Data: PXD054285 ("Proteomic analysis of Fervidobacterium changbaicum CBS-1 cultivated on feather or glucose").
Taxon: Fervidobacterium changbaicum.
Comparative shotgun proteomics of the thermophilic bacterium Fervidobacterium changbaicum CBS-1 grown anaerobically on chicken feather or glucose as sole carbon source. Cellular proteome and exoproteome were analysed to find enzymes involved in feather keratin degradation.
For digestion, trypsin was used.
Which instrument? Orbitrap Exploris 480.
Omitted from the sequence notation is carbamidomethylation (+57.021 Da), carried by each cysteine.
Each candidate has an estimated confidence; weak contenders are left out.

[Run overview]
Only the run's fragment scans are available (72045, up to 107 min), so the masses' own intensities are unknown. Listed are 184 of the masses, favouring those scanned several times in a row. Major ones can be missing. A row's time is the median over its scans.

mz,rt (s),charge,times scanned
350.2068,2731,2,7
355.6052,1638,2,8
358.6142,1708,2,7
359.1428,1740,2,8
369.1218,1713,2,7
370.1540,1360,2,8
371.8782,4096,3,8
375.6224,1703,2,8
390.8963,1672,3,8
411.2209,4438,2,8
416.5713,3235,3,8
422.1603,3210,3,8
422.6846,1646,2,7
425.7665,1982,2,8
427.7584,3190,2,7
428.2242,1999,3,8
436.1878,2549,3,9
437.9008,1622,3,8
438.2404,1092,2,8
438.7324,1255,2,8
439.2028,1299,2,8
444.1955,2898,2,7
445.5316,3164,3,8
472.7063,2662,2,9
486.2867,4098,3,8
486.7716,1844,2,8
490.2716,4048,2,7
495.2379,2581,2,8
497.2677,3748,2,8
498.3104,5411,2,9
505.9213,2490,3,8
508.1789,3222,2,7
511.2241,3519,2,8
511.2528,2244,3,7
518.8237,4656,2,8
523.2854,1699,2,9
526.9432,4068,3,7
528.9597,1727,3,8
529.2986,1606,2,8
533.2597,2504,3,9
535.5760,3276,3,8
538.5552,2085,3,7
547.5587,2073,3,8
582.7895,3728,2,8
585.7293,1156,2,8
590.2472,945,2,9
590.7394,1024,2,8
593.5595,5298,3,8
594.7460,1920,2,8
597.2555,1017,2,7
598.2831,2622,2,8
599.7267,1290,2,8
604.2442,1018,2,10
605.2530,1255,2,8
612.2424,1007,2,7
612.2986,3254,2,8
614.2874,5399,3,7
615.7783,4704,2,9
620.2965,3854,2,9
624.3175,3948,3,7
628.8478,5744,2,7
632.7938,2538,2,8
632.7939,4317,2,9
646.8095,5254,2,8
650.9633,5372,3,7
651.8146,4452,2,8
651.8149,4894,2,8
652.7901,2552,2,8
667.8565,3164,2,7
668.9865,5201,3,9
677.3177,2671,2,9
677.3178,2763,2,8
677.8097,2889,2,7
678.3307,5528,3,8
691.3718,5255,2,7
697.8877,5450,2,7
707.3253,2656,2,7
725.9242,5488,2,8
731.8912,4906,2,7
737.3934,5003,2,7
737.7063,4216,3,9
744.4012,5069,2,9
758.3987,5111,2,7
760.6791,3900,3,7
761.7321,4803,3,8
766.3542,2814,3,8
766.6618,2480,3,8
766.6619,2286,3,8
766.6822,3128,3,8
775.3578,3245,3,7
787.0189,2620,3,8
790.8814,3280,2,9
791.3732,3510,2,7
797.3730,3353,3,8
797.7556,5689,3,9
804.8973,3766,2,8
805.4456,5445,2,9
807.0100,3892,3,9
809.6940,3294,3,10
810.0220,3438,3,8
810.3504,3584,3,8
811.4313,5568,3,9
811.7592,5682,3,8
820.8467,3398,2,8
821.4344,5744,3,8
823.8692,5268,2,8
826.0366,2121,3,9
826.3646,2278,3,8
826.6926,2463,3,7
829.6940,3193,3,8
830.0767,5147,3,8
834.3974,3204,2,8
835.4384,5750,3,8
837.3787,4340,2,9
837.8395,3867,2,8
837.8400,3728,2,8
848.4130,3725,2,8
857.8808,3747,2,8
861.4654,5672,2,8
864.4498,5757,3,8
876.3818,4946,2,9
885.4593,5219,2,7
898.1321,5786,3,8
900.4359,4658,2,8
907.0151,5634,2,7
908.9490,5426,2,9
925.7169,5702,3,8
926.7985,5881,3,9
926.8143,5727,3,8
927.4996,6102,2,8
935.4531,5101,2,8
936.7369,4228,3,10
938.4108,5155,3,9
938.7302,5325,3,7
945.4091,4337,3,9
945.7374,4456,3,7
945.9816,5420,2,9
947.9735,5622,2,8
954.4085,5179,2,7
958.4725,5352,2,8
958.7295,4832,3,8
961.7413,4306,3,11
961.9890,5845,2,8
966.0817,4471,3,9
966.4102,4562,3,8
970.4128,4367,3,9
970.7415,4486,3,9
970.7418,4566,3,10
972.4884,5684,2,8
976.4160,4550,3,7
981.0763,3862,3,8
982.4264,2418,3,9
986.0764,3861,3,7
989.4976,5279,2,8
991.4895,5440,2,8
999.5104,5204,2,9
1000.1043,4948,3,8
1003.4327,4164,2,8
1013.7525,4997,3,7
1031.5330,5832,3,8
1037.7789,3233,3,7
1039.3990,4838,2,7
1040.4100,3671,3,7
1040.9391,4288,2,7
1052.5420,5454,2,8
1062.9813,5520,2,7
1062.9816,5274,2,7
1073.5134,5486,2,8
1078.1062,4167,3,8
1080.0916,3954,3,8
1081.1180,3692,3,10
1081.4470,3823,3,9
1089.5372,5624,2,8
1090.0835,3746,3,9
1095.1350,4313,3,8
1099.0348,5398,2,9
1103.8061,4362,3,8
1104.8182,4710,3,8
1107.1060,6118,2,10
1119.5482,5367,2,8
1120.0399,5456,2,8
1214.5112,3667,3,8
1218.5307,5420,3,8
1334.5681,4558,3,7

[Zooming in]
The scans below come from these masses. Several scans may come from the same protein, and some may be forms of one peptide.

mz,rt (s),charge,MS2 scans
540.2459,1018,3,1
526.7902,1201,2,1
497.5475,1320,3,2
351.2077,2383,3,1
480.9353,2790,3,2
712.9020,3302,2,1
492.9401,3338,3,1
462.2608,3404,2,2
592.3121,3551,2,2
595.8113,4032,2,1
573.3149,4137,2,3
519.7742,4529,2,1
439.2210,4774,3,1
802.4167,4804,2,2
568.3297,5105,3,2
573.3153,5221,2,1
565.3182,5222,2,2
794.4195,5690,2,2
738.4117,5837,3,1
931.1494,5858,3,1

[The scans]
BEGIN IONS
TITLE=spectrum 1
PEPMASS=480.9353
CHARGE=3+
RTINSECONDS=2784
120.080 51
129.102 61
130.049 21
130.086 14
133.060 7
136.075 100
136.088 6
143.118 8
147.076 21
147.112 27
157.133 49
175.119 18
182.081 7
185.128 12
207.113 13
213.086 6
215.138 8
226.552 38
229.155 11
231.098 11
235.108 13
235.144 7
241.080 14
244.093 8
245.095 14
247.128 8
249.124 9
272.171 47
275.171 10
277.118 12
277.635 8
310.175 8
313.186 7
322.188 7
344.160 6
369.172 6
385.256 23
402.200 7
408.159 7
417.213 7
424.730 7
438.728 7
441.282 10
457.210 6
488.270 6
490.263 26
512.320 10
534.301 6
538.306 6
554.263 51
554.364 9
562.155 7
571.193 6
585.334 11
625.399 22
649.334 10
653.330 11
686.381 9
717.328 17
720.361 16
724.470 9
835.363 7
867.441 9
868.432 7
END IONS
Match: LKAGAIAVYPM(+15.99)YK, near certain, 99%
Labelled peaks: 147.112 -> y1, 310.175 -> y2, 457.210 -> y3, 554.263 -> y4, 277.635 -> y4^2, 717.328 -> y5, 441.282 -> b5, 554.364 -> b6, 625.399 -> b7, 724.470 -> b8, 129.102 -> y1-H2O, 130.086 -> y1-NH3, 147.076 -> y2-NH3^2, 490.263 -> y4-CH4SO, 653.330 -> y5-CH4SO, 313.186 -> internal AGAI, 408.159 -> internal YPM(+15.99), 136.075 -> Y immonium

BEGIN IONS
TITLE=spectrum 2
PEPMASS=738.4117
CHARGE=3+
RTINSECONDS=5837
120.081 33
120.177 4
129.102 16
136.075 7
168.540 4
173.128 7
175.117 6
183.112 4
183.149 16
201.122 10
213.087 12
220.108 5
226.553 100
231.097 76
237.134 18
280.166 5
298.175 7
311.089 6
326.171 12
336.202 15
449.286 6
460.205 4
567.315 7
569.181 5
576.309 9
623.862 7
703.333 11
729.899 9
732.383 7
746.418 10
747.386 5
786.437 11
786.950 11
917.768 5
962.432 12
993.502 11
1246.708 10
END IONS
Match: VHVIENVDKVIPDILALNPD, very likely, 90%
Labelled peaks: 231.097 -> y2, 237.134 -> b2, 336.202 -> b3, 449.286 -> b4, 567.315 -> b10^2, 1246.708 -> b11, 623.862 -> b11^2, 729.899 -> b13^2, 786.437 -> b14^2, 213.087 -> y2-H2O, 326.171 -> internal IPD

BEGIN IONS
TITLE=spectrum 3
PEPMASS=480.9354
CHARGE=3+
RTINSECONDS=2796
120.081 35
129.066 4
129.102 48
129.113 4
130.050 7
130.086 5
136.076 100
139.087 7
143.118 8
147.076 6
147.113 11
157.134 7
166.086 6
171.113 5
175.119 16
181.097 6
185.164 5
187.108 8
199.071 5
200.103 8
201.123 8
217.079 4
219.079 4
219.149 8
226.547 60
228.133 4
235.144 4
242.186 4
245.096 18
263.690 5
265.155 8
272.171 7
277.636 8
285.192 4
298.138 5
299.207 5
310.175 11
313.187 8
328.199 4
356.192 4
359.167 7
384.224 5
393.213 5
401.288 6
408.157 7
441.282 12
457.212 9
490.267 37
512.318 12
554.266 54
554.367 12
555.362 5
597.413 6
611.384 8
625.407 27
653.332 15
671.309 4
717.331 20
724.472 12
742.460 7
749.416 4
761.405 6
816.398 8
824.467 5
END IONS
The same precursor as scan 1 and at about the same time. Recurring here: scan 1's b7, b8, y1, y2, y3, y4, y4^2 and y5.
Match: LKAGAIAVYPM(+15.99)YK, near certain, 99%
Labelled peaks: 147.113 -> y1, 310.175 -> y2, 457.212 -> y3, 554.266 -> y4, 277.636 -> y4^2, 717.331 -> y5, 359.167 -> y5^2, 816.398 -> y6, 242.186 -> b2, 441.282 -> b5, 554.367 -> b6, 625.407 -> b7, 724.472 -> b8, 129.102 -> y1-H2O, 130.086 -> y1-NH3, 147.076 -> y2-NH3^2, 393.213 -> y3-CH4SO, 490.267 -> y4-CH4SO, 653.332 -> y5-CH4SO, 597.413 -> a7, 200.103 -> internal AGA, 313.187 -> internal AGAI, 328.199 -> internal KAGA, 408.157 -> internal YPM(+15.99), 136.076 -> Y immonium

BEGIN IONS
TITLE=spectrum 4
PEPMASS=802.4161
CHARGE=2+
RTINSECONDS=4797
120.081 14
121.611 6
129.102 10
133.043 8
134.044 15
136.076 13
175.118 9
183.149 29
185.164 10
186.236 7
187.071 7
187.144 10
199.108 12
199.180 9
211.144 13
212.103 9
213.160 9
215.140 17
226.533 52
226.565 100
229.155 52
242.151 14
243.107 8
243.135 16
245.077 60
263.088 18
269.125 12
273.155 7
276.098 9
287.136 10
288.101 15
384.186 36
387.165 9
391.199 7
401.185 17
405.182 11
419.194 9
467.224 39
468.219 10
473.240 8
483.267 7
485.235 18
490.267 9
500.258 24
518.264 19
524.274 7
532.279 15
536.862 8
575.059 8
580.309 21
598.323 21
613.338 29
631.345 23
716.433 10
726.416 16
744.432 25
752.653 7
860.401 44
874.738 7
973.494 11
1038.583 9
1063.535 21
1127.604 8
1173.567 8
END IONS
Match: LVGM(+15.99)TIIPTGQTIED, near certain, 99%
Labelled peaks: 134.044 -> y1, 263.088 -> y2, 860.401 -> y8, 973.494 -> y9, 213.160 -> b2, 518.264 -> b5, 631.345 -> b6, 744.432 -> b7, 1127.604 -> b11, 245.077 -> y2-H2O, 500.258 -> b5-H2O, 613.338 -> b6-H2O, 726.416 -> b7-H2O, 185.164 -> a2, 490.267 -> a5, 716.433 -> a7, 269.125 -> internal TGQ-H2O, 287.136 -> internal TGQ, 384.186 -> internal PTGQ, 405.182 -> internal VGM(+15.99)T, 419.194 -> internal GM(+15.99)TI, 485.235 -> internal PTGQT, 598.323 -> internal PTGQTI

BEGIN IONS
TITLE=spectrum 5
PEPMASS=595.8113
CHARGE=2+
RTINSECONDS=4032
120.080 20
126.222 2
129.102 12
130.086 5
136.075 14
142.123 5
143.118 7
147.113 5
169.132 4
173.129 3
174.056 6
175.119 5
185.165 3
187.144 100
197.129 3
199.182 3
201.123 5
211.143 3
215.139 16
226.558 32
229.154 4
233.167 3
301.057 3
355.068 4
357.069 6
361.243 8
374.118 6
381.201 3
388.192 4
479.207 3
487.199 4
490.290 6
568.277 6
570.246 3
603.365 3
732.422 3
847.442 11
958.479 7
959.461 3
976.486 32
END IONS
Match: TIEDEIETLK, near certain, 99%
Labelled peaks: 147.113 -> y1, 361.243 -> y3, 490.290 -> y4, 603.365 -> y5, 732.422 -> y6, 847.442 -> y7, 976.486 -> y8, 215.139 -> b2, 129.102 -> y1-H2O, 130.086 -> y1-NH3, 958.479 -> y8-H2O, 959.461 -> y8-NH3, 197.129 -> b2-H2O, 570.246 -> b5-H2O, 187.144 -> a2, 374.118 -> internal EDE

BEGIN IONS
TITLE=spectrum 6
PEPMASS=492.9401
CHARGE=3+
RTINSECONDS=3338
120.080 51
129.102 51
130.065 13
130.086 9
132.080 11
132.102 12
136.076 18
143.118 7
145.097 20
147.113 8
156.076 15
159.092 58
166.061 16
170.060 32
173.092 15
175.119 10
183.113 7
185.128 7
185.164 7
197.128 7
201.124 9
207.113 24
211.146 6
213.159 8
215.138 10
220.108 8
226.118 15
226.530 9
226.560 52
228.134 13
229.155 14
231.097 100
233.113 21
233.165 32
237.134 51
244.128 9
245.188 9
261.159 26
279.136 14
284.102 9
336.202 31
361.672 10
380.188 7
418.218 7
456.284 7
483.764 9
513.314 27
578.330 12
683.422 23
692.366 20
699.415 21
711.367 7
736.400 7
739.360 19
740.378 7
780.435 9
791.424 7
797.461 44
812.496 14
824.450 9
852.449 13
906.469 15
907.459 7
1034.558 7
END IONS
Relative to scan 2, this peptide measures about 736.41 Da lighter. Shared peaks include scan 2's b2, b3 and y2.
Match: VHVIENVDKVIPD, near certain, 99%
Labelled peaks: 231.097 -> y2, 237.134 -> b2, 336.202 -> b3, 578.330 -> b5, 692.366 -> b6, 906.469 -> b8, 1034.558 -> b9, 456.284 -> internal DKVI

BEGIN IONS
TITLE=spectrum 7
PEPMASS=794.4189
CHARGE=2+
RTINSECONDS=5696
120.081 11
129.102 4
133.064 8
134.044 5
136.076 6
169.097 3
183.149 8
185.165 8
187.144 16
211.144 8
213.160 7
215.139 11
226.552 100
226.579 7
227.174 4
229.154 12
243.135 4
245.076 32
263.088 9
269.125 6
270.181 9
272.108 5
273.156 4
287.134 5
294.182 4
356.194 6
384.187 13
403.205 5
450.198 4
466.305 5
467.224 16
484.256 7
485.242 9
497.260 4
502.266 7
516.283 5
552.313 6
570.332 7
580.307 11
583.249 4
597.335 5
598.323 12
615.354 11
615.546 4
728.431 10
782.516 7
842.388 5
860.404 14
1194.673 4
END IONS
Against scan 4, this peptide measures about 15.99 Da lighter. Recurring here: that scan's b2, y1, y2 and y8. Moved by the same mass: that scan's b5 to 502.266, b6 to 615.354, b7 to 728.431.
Match: LVGMTIIPTGQTIED, near certain, 99%
Labelled peaks: 134.044 -> y1, 263.088 -> y2, 860.404 -> y8, 213.160 -> b2, 270.181 -> b3, 502.266 -> b5, 615.354 -> b6, 728.431 -> b7, 245.076 -> y2-H2O, 842.388 -> y8-H2O, 484.256 -> b5-H2O, 597.335 -> b6-H2O, 1194.673 -> b12-H2O, 185.165 -> a2, 269.125 -> internal TGQ-H2O, 287.134 -> internal TGQ, 384.187 -> internal PTGQ, 598.323 -> internal PTGQTI

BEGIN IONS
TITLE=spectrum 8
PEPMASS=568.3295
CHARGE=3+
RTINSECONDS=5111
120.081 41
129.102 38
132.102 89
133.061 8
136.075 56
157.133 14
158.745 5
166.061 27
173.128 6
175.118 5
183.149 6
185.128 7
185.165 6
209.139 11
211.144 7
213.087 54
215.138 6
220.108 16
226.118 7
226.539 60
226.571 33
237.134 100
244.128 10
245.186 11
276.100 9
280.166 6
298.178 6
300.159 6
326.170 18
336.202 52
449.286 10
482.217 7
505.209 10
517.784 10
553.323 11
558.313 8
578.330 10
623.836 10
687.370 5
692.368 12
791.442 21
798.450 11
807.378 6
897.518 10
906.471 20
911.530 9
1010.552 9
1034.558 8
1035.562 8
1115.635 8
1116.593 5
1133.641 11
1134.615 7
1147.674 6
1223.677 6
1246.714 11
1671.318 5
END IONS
Relative to scan 6, the neutral mass is about 226.17 Da heavier. Shared peaks include scan 6's b2, b3, b5, b6, b8 and b9.
Match: VHVIENVDKVIPDIL, near certain, 99%
Labelled peaks: 132.102 -> y1, 245.186 -> y2, 237.134 -> b2, 336.202 -> b3, 449.286 -> b4, 578.330 -> b5, 692.368 -> b6, 791.442 -> b7, 906.471 -> b8, 1034.558 -> b9, 517.784 -> b9^2, 1246.714 -> b11, 1116.593 -> b10-NH3, 558.313 -> b10-H2O^2, 209.139 -> a2, 183.149 -> internal IP-CO, 211.144 -> internal IP, 213.087 -> internal PD, 244.128 -> internal DK, 326.170 -> internal IPD, 1035.562 -> b9 isotope

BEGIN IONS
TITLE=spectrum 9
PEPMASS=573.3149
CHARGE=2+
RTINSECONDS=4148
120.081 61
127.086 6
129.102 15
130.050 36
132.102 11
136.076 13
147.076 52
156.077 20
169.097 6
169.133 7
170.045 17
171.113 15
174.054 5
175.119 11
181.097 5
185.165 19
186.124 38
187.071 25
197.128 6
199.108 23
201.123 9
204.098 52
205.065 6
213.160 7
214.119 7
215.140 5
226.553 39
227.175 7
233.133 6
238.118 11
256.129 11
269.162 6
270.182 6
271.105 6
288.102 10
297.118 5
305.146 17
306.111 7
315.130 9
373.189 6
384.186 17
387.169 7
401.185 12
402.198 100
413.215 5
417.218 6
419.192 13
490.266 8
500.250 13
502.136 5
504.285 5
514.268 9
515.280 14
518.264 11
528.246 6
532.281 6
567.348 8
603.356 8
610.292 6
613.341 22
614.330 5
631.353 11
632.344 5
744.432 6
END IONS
Compared with scan 4, this peptide measures about 458.20 Da lighter. Recurring here: that scan's b2, b5, b6 and b7. Shifted by that mass: scan 4's y8 to 402.198 (y4 here), y9 to 515.280 (y5 here).
Match: LVGM(+15.99)TIIPTGQ, near certain, 99%
Labelled peaks: 147.076 -> y1, 204.098 -> y2, 305.146 -> y3, 402.198 -> y4, 515.280 -> y5, 213.160 -> b2, 270.182 -> b3, 417.218 -> b4, 518.264 -> b5, 631.353 -> b6, 744.432 -> b7, 130.050 -> y1-NH3, 187.071 -> y2-NH3, 384.186 -> y4-H2O, 500.250 -> b5-H2O, 567.348 -> b6-CH4SO, 613.341 -> b6-H2O, 185.165 -> a2, 490.266 -> a5, 603.356 -> a6, 171.113 -> internal PT-CO, 181.097 -> internal PT-H2O, 197.128 -> internal TI-H2O, 199.108 -> internal PT, 205.065 -> internal GM(+15.99), 215.140 -> internal TI, 227.175 -> internal II, 238.118 -> internal PTG-H2O, 256.129 -> internal PTG, 288.102 -> internal GM(+15.99)T-H2O, 306.111 -> internal GM(+15.99)T, 419.192 -> internal GM(+15.99)TI

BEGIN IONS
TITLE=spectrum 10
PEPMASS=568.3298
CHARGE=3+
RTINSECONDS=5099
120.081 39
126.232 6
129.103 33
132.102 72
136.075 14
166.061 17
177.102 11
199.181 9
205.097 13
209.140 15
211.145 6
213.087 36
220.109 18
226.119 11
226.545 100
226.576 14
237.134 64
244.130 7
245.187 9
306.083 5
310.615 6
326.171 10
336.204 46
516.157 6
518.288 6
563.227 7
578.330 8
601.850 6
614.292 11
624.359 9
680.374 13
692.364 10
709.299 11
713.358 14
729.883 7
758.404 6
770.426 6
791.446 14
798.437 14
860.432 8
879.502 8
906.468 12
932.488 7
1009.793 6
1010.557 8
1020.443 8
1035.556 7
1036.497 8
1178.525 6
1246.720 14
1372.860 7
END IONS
The same precursor as scan 8 and at about the same time. Recurring here: that scan's b3, b5, b6, b7, b8, b11, y1 and y2.
Match: VHVIENVDKVIPDIL, near certain, 99%
Labelled peaks: 132.102 -> y1, 245.187 -> y2, 237.134 -> b2, 336.204 -> b3, 578.330 -> b5, 692.364 -> b6, 791.446 -> b7, 906.468 -> b8, 1246.720 -> b11, 209.140 -> a2, 326.171 -> internal IPD

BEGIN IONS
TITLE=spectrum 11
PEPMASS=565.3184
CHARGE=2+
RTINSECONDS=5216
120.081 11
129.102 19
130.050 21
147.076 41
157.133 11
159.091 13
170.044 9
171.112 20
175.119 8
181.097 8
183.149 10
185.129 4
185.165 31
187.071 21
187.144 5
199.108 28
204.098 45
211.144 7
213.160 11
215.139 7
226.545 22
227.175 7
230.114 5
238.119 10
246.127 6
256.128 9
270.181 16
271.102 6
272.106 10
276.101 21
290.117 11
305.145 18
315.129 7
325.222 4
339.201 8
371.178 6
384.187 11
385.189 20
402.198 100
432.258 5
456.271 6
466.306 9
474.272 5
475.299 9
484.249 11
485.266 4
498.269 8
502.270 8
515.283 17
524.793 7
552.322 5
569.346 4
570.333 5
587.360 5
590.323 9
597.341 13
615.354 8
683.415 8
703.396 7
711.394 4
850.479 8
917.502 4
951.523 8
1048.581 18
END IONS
Relative to scan 9, the neutral mass is about 15.99 Da lighter. The peaks in common include scan 9's b2, b3, y1, y2, y3, y4 and y5. Shifted by that mass: that scan's b5 to 502.270, b6 to 615.354.
Match: LVGMTIIPTGQ, near certain, 99%
Labelled peaks: 147.076 -> y1, 204.098 -> y2, 305.145 -> y3, 402.198 -> y4, 515.283 -> y5, 213.160 -> b2, 270.181 -> b3, 502.270 -> b5, 615.354 -> b6, 130.050 -> y1-NH3, 187.071 -> y2-NH3, 384.187 -> y4-H2O, 597.341 -> b6-H2O, 185.165 -> a2, 474.272 -> a5, 587.360 -> a6, 171.112 -> internal PT-CO, 181.097 -> internal PT-H2O, 183.149 -> internal IP-CO, 187.144 -> internal TI-CO, 199.108 -> internal PT, 211.144 -> internal IP, 215.139 -> internal TI, 227.175 -> internal II, 238.119 -> internal PTG-H2O, 256.128 -> internal PTG, 272.106 -> internal GMT-H2O, 290.117 -> internal GMT

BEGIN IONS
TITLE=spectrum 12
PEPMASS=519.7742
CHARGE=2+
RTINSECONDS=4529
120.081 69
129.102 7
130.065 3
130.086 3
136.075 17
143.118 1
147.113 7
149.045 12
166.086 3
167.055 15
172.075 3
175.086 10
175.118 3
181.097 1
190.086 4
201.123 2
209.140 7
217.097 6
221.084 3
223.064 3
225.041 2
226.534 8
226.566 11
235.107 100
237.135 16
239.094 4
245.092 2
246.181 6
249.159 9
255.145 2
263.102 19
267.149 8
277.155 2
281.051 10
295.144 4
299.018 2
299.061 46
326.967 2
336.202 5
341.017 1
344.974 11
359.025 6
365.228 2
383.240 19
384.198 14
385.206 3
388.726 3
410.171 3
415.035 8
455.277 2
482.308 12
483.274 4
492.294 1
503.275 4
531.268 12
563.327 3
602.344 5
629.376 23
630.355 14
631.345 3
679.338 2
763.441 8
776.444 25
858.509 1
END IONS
Match: DFFFVHVK, near certain, 99%
Labelled peaks: 147.113 -> y1, 246.181 -> y2, 383.240 -> y3, 482.308 -> y4, 629.376 -> y5, 776.444 -> y6, 388.726 -> y6^2, 263.102 -> b2, 410.171 -> b3, 129.102 -> y1-H2O, 130.086 -> y1-NH3, 365.228 -> y3-H2O, 245.092 -> b2-H2O, 235.107 -> a2, 209.140 -> internal VH-CO, 237.135 -> internal VH, 267.149 -> internal FF-CO, 295.144 -> internal FF, 336.202 -> internal VHV, 483.274 -> internal FVHV, 531.268 -> internal FFVH, 120.081 -> F immonium

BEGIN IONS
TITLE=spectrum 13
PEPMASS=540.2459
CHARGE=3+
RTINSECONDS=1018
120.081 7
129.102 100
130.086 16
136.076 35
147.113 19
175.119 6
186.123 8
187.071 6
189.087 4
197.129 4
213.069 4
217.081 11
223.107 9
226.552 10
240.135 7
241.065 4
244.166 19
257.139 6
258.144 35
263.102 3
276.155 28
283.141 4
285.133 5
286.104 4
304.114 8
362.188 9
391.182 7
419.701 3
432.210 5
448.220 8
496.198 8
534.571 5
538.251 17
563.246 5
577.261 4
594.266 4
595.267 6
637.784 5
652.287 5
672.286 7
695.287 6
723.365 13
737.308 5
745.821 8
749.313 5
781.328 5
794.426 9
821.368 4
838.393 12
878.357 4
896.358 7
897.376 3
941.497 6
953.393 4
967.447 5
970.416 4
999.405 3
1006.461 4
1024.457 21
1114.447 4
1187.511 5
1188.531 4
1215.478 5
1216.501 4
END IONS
Match: KTDSYGEDGKFDEK, near certain, 99%
Labelled peaks: 147.113 -> y1, 276.155 -> y2, 391.182 -> y3, 538.251 -> y4, 723.365 -> y6, 362.188 -> y6^2, 838.393 -> y7, 419.701 -> y7^2, 967.447 -> y8, 1024.457 -> y9, 1187.511 -> y10, 594.266 -> y10^2, 637.784 -> y11^2, 695.287 -> y12^2, 745.821 -> y13^2, 432.210 -> b4, 595.267 -> b5, 652.287 -> b6, 781.328 -> b7, 896.358 -> b8, 953.393 -> b9, 672.286 -> b12^2, 129.102 -> y1-H2O, 130.086 -> y1-NH3, 258.144 -> y2-H2O, 821.368 -> y7-NH3, 1006.461 -> y9-H2O, 737.308 -> y13-NH3^2, 577.261 -> b5-H2O, 878.357 -> b8-H2O, 534.571 -> p-NH3^3, 186.123 -> internal GK, 187.071 -> internal GE, 189.087 -> internal TD-CO, 217.081 -> internal TD, 263.102 -> internal FD, 286.104 -> internal TDS-H2O, 304.114 -> internal TDS, 448.220 -> internal DGKF, 120.081 -> F immonium, 136.076 -> Y immonium

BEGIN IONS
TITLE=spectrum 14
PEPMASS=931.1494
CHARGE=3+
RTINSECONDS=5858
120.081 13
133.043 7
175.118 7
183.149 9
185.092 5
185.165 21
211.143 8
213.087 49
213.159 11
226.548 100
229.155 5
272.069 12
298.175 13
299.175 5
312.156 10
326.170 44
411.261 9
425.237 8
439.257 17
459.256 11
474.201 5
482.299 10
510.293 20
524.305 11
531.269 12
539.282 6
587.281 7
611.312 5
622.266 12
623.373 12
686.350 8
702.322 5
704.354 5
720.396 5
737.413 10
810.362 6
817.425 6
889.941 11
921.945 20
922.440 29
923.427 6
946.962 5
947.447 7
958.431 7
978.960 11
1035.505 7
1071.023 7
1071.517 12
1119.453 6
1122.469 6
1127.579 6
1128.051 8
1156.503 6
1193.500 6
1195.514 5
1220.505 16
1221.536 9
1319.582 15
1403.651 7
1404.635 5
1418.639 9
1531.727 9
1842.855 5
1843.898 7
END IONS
Match: VIPDILALNPDVLVVTGDHSTPCAM(+15.99)K, near certain, 99%
Labelled peaks: 622.266 -> y5, 810.362 -> y7, 474.201 -> y8^2, 1119.453 -> y10, 1220.505 -> y11, 1319.582 -> y12, 1418.639 -> y13, 1531.727 -> y14, 1842.855 -> y17, 921.945 -> y17^2, 978.960 -> y18^2, 1035.505 -> y19^2, 1071.023 -> y20^2, 1127.579 -> y21^2, 213.159 -> b2, 425.237 -> b4, 1156.503 -> y11-CH4SO, 889.941 -> y17-CH4SO^2, 946.962 -> y18-CH4SO^2, 185.165 -> a2, 312.156 -> internal PDV, 326.170 -> internal IPD, 439.257 -> internal IPDI, 510.293 -> internal PDILA, 524.305 -> internal PDVLV, 623.373 -> internal PDILAL, 133.043 -> C(cam) immonium, 922.440 -> y17^2 isotope, 1071.517 -> y20^2 isotope

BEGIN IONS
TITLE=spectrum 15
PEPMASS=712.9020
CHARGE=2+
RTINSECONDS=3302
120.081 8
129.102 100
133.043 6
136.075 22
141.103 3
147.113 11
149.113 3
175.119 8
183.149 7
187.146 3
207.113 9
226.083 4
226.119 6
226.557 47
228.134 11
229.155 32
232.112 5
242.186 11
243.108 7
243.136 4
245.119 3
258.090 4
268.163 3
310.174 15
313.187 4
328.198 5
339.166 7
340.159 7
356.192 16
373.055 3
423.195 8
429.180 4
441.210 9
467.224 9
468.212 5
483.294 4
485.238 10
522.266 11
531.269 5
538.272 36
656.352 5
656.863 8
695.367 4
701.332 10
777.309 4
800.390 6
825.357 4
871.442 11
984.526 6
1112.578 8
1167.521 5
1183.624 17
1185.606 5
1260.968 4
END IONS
Compared with scan 1, the neutral mass is about 15.99 Da lighter. The peaks in common include scan 1's y1 and y2. Shifted by that mass: scan 1's y3 to 441.210, y4 to 538.272, y5 to 701.332.
Match: LKAGAIAVYPMYK, near certain, 99%
Labelled peaks: 147.113 -> y1, 310.174 -> y2, 441.210 -> y3, 538.272 -> y4, 701.332 -> y5, 800.390 -> y6, 871.442 -> y7, 984.526 -> y8, 1112.578 -> y10, 1183.624 -> y11, 656.352 -> y12^2, 242.186 -> b2, 129.102 -> y1-H2O, 313.187 -> internal AGAI, 328.198 -> internal KAGA, 136.075 -> Y immonium

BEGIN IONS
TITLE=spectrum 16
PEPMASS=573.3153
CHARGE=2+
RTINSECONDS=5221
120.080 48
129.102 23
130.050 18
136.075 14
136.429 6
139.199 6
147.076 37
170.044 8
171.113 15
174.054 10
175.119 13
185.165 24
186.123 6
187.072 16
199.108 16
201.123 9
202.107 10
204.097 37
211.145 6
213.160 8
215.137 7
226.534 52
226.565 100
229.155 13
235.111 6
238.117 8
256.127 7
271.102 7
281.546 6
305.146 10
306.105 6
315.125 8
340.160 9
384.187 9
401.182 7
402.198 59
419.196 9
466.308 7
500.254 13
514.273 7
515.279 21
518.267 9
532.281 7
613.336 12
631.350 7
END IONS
Same precursor as scan 9, but 18 min later. The peaks in common include that scan's b2, b5, b6, y1, y2, y3, y4 and y5.
Match: LVGM(+15.99)TIIPTGQ, near certain, 99%
Labelled peaks: 147.076 -> y1, 204.097 -> y2, 305.146 -> y3, 402.198 -> y4, 515.279 -> y5, 213.160 -> b2, 518.267 -> b5, 631.350 -> b6, 130.050 -> y1-NH3, 187.072 -> y2-NH3, 384.187 -> y4-H2O, 500.254 -> b5-H2O, 613.336 -> b6-H2O, 185.165 -> a2, 238.117 -> internal PTG-H2O, 256.127 -> internal PTG, 419.196 -> internal GM(+15.99)TI

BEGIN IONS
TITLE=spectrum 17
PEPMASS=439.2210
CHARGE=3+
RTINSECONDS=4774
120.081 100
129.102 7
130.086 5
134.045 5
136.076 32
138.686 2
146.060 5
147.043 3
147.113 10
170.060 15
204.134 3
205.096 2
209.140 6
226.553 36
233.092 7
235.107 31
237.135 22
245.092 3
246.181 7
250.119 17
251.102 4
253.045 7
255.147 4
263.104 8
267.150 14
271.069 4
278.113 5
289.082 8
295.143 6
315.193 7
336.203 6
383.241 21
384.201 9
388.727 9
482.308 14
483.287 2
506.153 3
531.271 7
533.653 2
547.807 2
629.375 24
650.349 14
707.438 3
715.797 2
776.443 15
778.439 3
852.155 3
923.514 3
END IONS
Relative to scan 12, this peptide measures about 277.11 Da heavier. Recurring here: that scan's y1, y2, y3, y4, y5, y6 and y6^2.
Match: NYDFFFVHVK, near certain, 99%
Labelled peaks: 147.113 -> y1, 246.181 -> y2, 383.241 -> y3, 482.308 -> y4, 629.375 -> y5, 315.193 -> y5^2, 776.443 -> y6, 388.727 -> y6^2, 923.514 -> y7, 278.113 -> b2, 129.102 -> y1-H2O, 130.086 -> y1-NH3, 250.119 -> a2, 209.140 -> internal VH-CO, 235.107 -> internal DF-CO, 237.135 -> internal VH, 263.104 -> internal DF, 267.150 -> internal FF-CO, 295.143 -> internal FF, 336.203 -> internal VHV, 384.201 -> internal FVH, 531.271 -> internal FFVH, 120.081 -> F immonium, 136.076 -> Y immonium

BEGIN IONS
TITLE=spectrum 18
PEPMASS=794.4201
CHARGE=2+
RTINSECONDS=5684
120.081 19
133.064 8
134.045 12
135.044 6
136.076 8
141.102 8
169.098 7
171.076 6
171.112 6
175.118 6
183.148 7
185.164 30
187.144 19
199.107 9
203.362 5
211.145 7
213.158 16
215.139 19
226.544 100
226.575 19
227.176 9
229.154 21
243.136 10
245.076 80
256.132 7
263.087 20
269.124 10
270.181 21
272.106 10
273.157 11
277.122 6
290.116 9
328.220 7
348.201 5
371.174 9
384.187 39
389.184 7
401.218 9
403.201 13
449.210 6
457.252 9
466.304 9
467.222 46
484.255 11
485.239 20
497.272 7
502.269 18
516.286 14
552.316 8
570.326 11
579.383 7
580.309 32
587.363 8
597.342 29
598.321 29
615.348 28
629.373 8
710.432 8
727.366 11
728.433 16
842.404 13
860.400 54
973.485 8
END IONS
The same precursor as scan 7 and at about the same time. The peaks in common include that scan's b2, b3, b5, b6, b7, y1, y2 and y8.
Match: LVGMTIIPTGQTIED, near certain, 99%
Labelled peaks: 134.045 -> y1, 263.087 -> y2, 860.400 -> y8, 973.485 -> y9, 213.158 -> b2, 270.181 -> b3, 401.218 -> b4, 502.269 -> b5, 615.348 -> b6, 728.433 -> b7, 245.076 -> y2-H2O, 484.255 -> b5-H2O, 597.342 -> b6-H2O, 710.432 -> b7-H2O, 185.164 -> a2, 272.106 -> internal GMT-H2O, 290.116 -> internal GMT, 328.220 -> internal TII, 384.187 -> internal PTGQ, 389.184 -> internal VGMT, 403.201 -> internal GMTI, 598.321 -> internal PTGQTI

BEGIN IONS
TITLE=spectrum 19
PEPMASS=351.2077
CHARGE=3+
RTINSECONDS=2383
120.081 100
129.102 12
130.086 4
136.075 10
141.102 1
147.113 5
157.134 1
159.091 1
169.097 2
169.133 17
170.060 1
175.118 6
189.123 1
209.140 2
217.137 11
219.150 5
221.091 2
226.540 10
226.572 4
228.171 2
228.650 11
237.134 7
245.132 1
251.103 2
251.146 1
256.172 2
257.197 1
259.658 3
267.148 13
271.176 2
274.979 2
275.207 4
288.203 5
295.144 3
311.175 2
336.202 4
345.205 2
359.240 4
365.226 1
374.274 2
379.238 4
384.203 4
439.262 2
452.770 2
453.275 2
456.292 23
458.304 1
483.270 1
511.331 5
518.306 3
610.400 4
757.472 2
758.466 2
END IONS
Match: FFFVHVKK, near certain, 99%
Labelled peaks: 147.113 -> y1, 275.207 -> y2, 374.274 -> y3, 511.331 -> y4, 256.172 -> y4^2, 610.400 -> y5, 757.472 -> y6, 379.238 -> y6^2, 452.770 -> y7^2, 295.144 -> b2, 129.102 -> y1-H2O, 130.086 -> y1-NH3, 257.197 -> y2-H2O, 267.148 -> a2, 345.205 -> p-H2O^3, 209.140 -> internal VH-CO, 228.171 -> internal VK, 237.134 -> internal VH, 336.202 -> internal VHV, 365.226 -> internal HVK, 384.203 -> internal FVH, 483.270 -> internal FVHV, 120.081 -> F immonium, 453.275 -> y7^2 isotope

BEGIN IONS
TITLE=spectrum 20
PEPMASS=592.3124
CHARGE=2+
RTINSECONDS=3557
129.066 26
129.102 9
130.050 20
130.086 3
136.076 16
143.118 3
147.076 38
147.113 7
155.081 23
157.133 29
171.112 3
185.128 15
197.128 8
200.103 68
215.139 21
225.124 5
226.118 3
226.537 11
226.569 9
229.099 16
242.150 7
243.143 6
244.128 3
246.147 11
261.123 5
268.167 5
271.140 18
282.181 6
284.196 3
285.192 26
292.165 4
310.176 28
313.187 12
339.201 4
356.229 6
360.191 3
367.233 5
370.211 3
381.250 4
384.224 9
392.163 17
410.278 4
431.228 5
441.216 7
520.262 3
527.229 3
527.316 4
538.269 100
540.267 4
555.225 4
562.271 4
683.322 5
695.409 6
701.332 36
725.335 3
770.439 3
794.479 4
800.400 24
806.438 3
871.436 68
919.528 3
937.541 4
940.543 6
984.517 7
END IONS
Against scan 15, the neutral mass is about 241.18 Da lighter. The peaks in common include scan 15's y1, y2, y3, y4, y5, y6, y7 and y8.
Match: AGAIAVYPMYK, near certain, 99%
Labelled peaks: 147.113 -> y1, 310.176 -> y2, 441.216 -> y3, 538.269 -> y4, 701.332 -> y5, 800.400 -> y6, 871.436 -> y7, 984.517 -> y8, 129.066 -> b2, 200.103 -> b3, 313.187 -> b4, 384.224 -> b5, 129.102 -> y1-H2O, 130.086 -> y1-NH3, 292.165 -> y2-H2O, 520.262 -> y4-H2O, 285.192 -> a4, 356.229 -> a5, 143.118 -> internal AV-CO, 157.133 -> internal AI-CO, 171.112 -> internal AV, 185.128 -> internal AI, 229.099 -> internal PM, 242.150 -> internal GAI, 261.123 -> internal YP, 284.196 -> internal IAV, 360.191 -> internal VYP, 392.163 -> internal YPM, 431.228 -> internal AVYP, 555.225 -> internal YPMY, 136.076 -> Y immonium

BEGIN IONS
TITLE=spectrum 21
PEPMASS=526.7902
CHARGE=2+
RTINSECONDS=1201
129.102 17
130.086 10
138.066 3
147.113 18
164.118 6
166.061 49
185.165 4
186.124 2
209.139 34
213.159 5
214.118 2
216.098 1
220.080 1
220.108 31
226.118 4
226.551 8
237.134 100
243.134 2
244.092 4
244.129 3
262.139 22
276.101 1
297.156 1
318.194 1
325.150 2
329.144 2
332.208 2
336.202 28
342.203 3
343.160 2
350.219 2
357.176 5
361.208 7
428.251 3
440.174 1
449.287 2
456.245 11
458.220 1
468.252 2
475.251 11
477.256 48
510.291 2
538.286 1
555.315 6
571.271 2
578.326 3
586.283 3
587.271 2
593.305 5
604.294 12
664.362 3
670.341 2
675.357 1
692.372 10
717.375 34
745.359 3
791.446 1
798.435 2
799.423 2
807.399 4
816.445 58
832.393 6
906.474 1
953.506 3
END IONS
Relative to scan 6, the neutral mass is about 424.23 Da lighter. The peaks in common include scan 6's b2, b3, b5, b6 and b8.
Match: VHVIENVDK, near certain, 99%
Labelled peaks: 147.113 -> y1, 262.139 -> y2, 361.208 -> y3, 475.251 -> y4, 604.294 -> y5, 717.375 -> y6, 816.445 -> y7, 953.506 -> y8, 477.256 -> y8^2, 237.134 -> b2, 336.202 -> b3, 449.287 -> b4, 578.326 -> b5, 692.372 -> b6, 791.446 -> b7, 906.474 -> b8, 129.102 -> y1-H2O, 130.086 -> y1-NH3, 244.129 -> y2-H2O, 458.220 -> y4-NH3, 586.283 -> y5-H2O, 587.271 -> y5-NH3, 798.435 -> y7-H2O, 799.423 -> y7-NH3, 468.252 -> y8-H2O^2, 318.194 -> b3-H2O, 209.139 -> a2, 185.165 -> internal VI-CO, 186.124 -> internal NV-CO, 213.159 -> internal VI, 214.118 -> internal NV, 216.098 -> internal EN-CO, 243.134 -> internal IE, 244.092 -> internal EN, 325.150 -> internal ENV-H2O, 329.144 -> internal NVD, 342.203 -> internal VIE, 343.160 -> internal ENV, 350.219 -> internal HVI, 357.176 -> internal IEN, 456.245 -> internal VIEN

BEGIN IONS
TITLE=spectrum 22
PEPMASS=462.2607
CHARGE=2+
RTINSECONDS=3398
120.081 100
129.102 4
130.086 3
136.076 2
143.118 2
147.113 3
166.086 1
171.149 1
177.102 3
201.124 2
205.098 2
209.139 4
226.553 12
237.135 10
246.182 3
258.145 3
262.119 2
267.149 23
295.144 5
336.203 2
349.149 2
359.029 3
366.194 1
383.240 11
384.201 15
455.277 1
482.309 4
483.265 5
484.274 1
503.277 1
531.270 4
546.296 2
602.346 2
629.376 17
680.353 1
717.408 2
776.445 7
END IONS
Against scan 12, this peptide measures about 115.03 Da lighter. The peaks in common include that scan's y1, y2, y3, y4, y5 and y6. Moved by the same mass: that scan's b3 to 295.144 (b2 here).
Match: FFFVHVK, near certain, 99%
Labelled peaks: 147.113 -> y1, 246.182 -> y2, 383.240 -> y3, 482.309 -> y4, 629.376 -> y5, 776.445 -> y6, 295.144 -> b2, 129.102 -> y1-H2O, 130.086 -> y1-NH3, 267.149 -> a2, 209.139 -> internal VH-CO, 237.135 -> internal VH, 336.203 -> internal VHV, 384.201 -> internal FVH, 531.270 -> internal FFVH, 120.081 -> F immonium

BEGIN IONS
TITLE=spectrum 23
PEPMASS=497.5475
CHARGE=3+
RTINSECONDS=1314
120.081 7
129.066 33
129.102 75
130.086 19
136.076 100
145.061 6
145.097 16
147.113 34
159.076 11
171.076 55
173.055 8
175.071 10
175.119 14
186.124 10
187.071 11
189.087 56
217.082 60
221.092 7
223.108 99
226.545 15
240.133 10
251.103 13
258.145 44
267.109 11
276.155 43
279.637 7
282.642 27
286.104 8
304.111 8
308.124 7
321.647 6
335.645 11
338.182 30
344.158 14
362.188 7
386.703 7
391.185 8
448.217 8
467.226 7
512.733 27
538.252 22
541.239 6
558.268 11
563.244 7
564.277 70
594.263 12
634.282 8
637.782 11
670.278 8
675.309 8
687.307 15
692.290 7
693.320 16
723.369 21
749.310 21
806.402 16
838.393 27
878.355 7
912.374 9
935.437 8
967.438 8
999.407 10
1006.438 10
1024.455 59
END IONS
Against scan 13, the neutral mass is about 128.10 Da lighter. Recurring here: scan 13's y4, y6, y6^2, y7, y8, y9, y10^2 and y11^2. Moved by the same mass: that scan's b4 to 304.111 (b3 here).
Match: TDSYGEDGKFDEK, near certain, 99%
Labelled peaks: 147.113 -> y1, 276.155 -> y2, 391.185 -> y3, 538.252 -> y4, 723.369 -> y6, 362.188 -> y6^2, 838.393 -> y7, 967.438 -> y8, 1024.455 -> y9, 512.733 -> y9^2, 594.263 -> y10^2, 637.782 -> y11^2, 217.082 -> b2, 304.111 -> b3, 129.102 -> y1-H2O, 130.086 -> y1-NH3, 258.145 -> y2-H2O, 1006.438 -> y9-H2O, 286.104 -> b3-H2O, 189.087 -> a2, 145.061 -> internal DG-CO, 159.076 -> internal GE-CO, 173.055 -> internal DG, 186.124 -> internal GK, 187.071 -> internal GE, 221.092 -> internal YG, 223.108 -> internal SY-CO, 251.103 -> internal SY, 308.124 -> internal SYG, 448.217 -> internal DGKF, 120.081 -> F immonium, 136.076 -> Y immonium

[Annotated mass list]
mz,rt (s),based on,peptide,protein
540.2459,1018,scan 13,KTDSYGEDGKFDEK,apgM
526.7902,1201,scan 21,VHVIENVDK,apgM
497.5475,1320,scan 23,TDSYGEDGKFDEK,apgM
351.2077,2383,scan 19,FFFVHVKK,apgM
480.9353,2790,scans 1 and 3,LKAGAIAVYPM(+15.99)YK,apgM
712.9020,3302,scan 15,LKAGAIAVYPMYK,apgM
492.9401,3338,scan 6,VHVIENVDKVIPD,apgM
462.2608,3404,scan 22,FFFVHVK,apgM
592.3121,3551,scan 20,AGAIAVYPMYK,apgM
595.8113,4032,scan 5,TIEDEIETLK,apgM
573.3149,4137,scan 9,LVGM(+15.99)TIIPTGQ,apgM
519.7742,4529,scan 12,DFFFVHVK,apgM
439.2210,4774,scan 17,NYDFFFVHVK,apgM
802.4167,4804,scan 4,LVGM(+15.99)TIIPTGQTIED,apgM
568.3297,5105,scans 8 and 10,VHVIENVDKVIPDIL,apgM
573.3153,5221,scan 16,LVGM(+15.99)TIIPTGQ,apgM
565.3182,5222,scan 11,LVGMTIIPTGQ,apgM
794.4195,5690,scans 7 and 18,LVGMTIIPTGQTIED,apgM
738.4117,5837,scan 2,VHVIENVDKVIPDILALNPD,apgM
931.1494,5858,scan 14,VIPDILALNPDVLVVTGDHSTPCAM(+15.99)K,apgM

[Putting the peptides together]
- Scans 1, 2, 3, 4, 5, 6, 7, 8, 9, 10, 11, 12, 13, 14, 15, 16, 17, 18, 19, 20, 21, 22 and 23: 16 peptides of Probable 2,3-bisphosphoglycerate-independent phosphoglycerate mutase (apgM, A0ABX5QQ66). These scans cover residues 245-257, 262-282 and 287-345 of its 403 residues.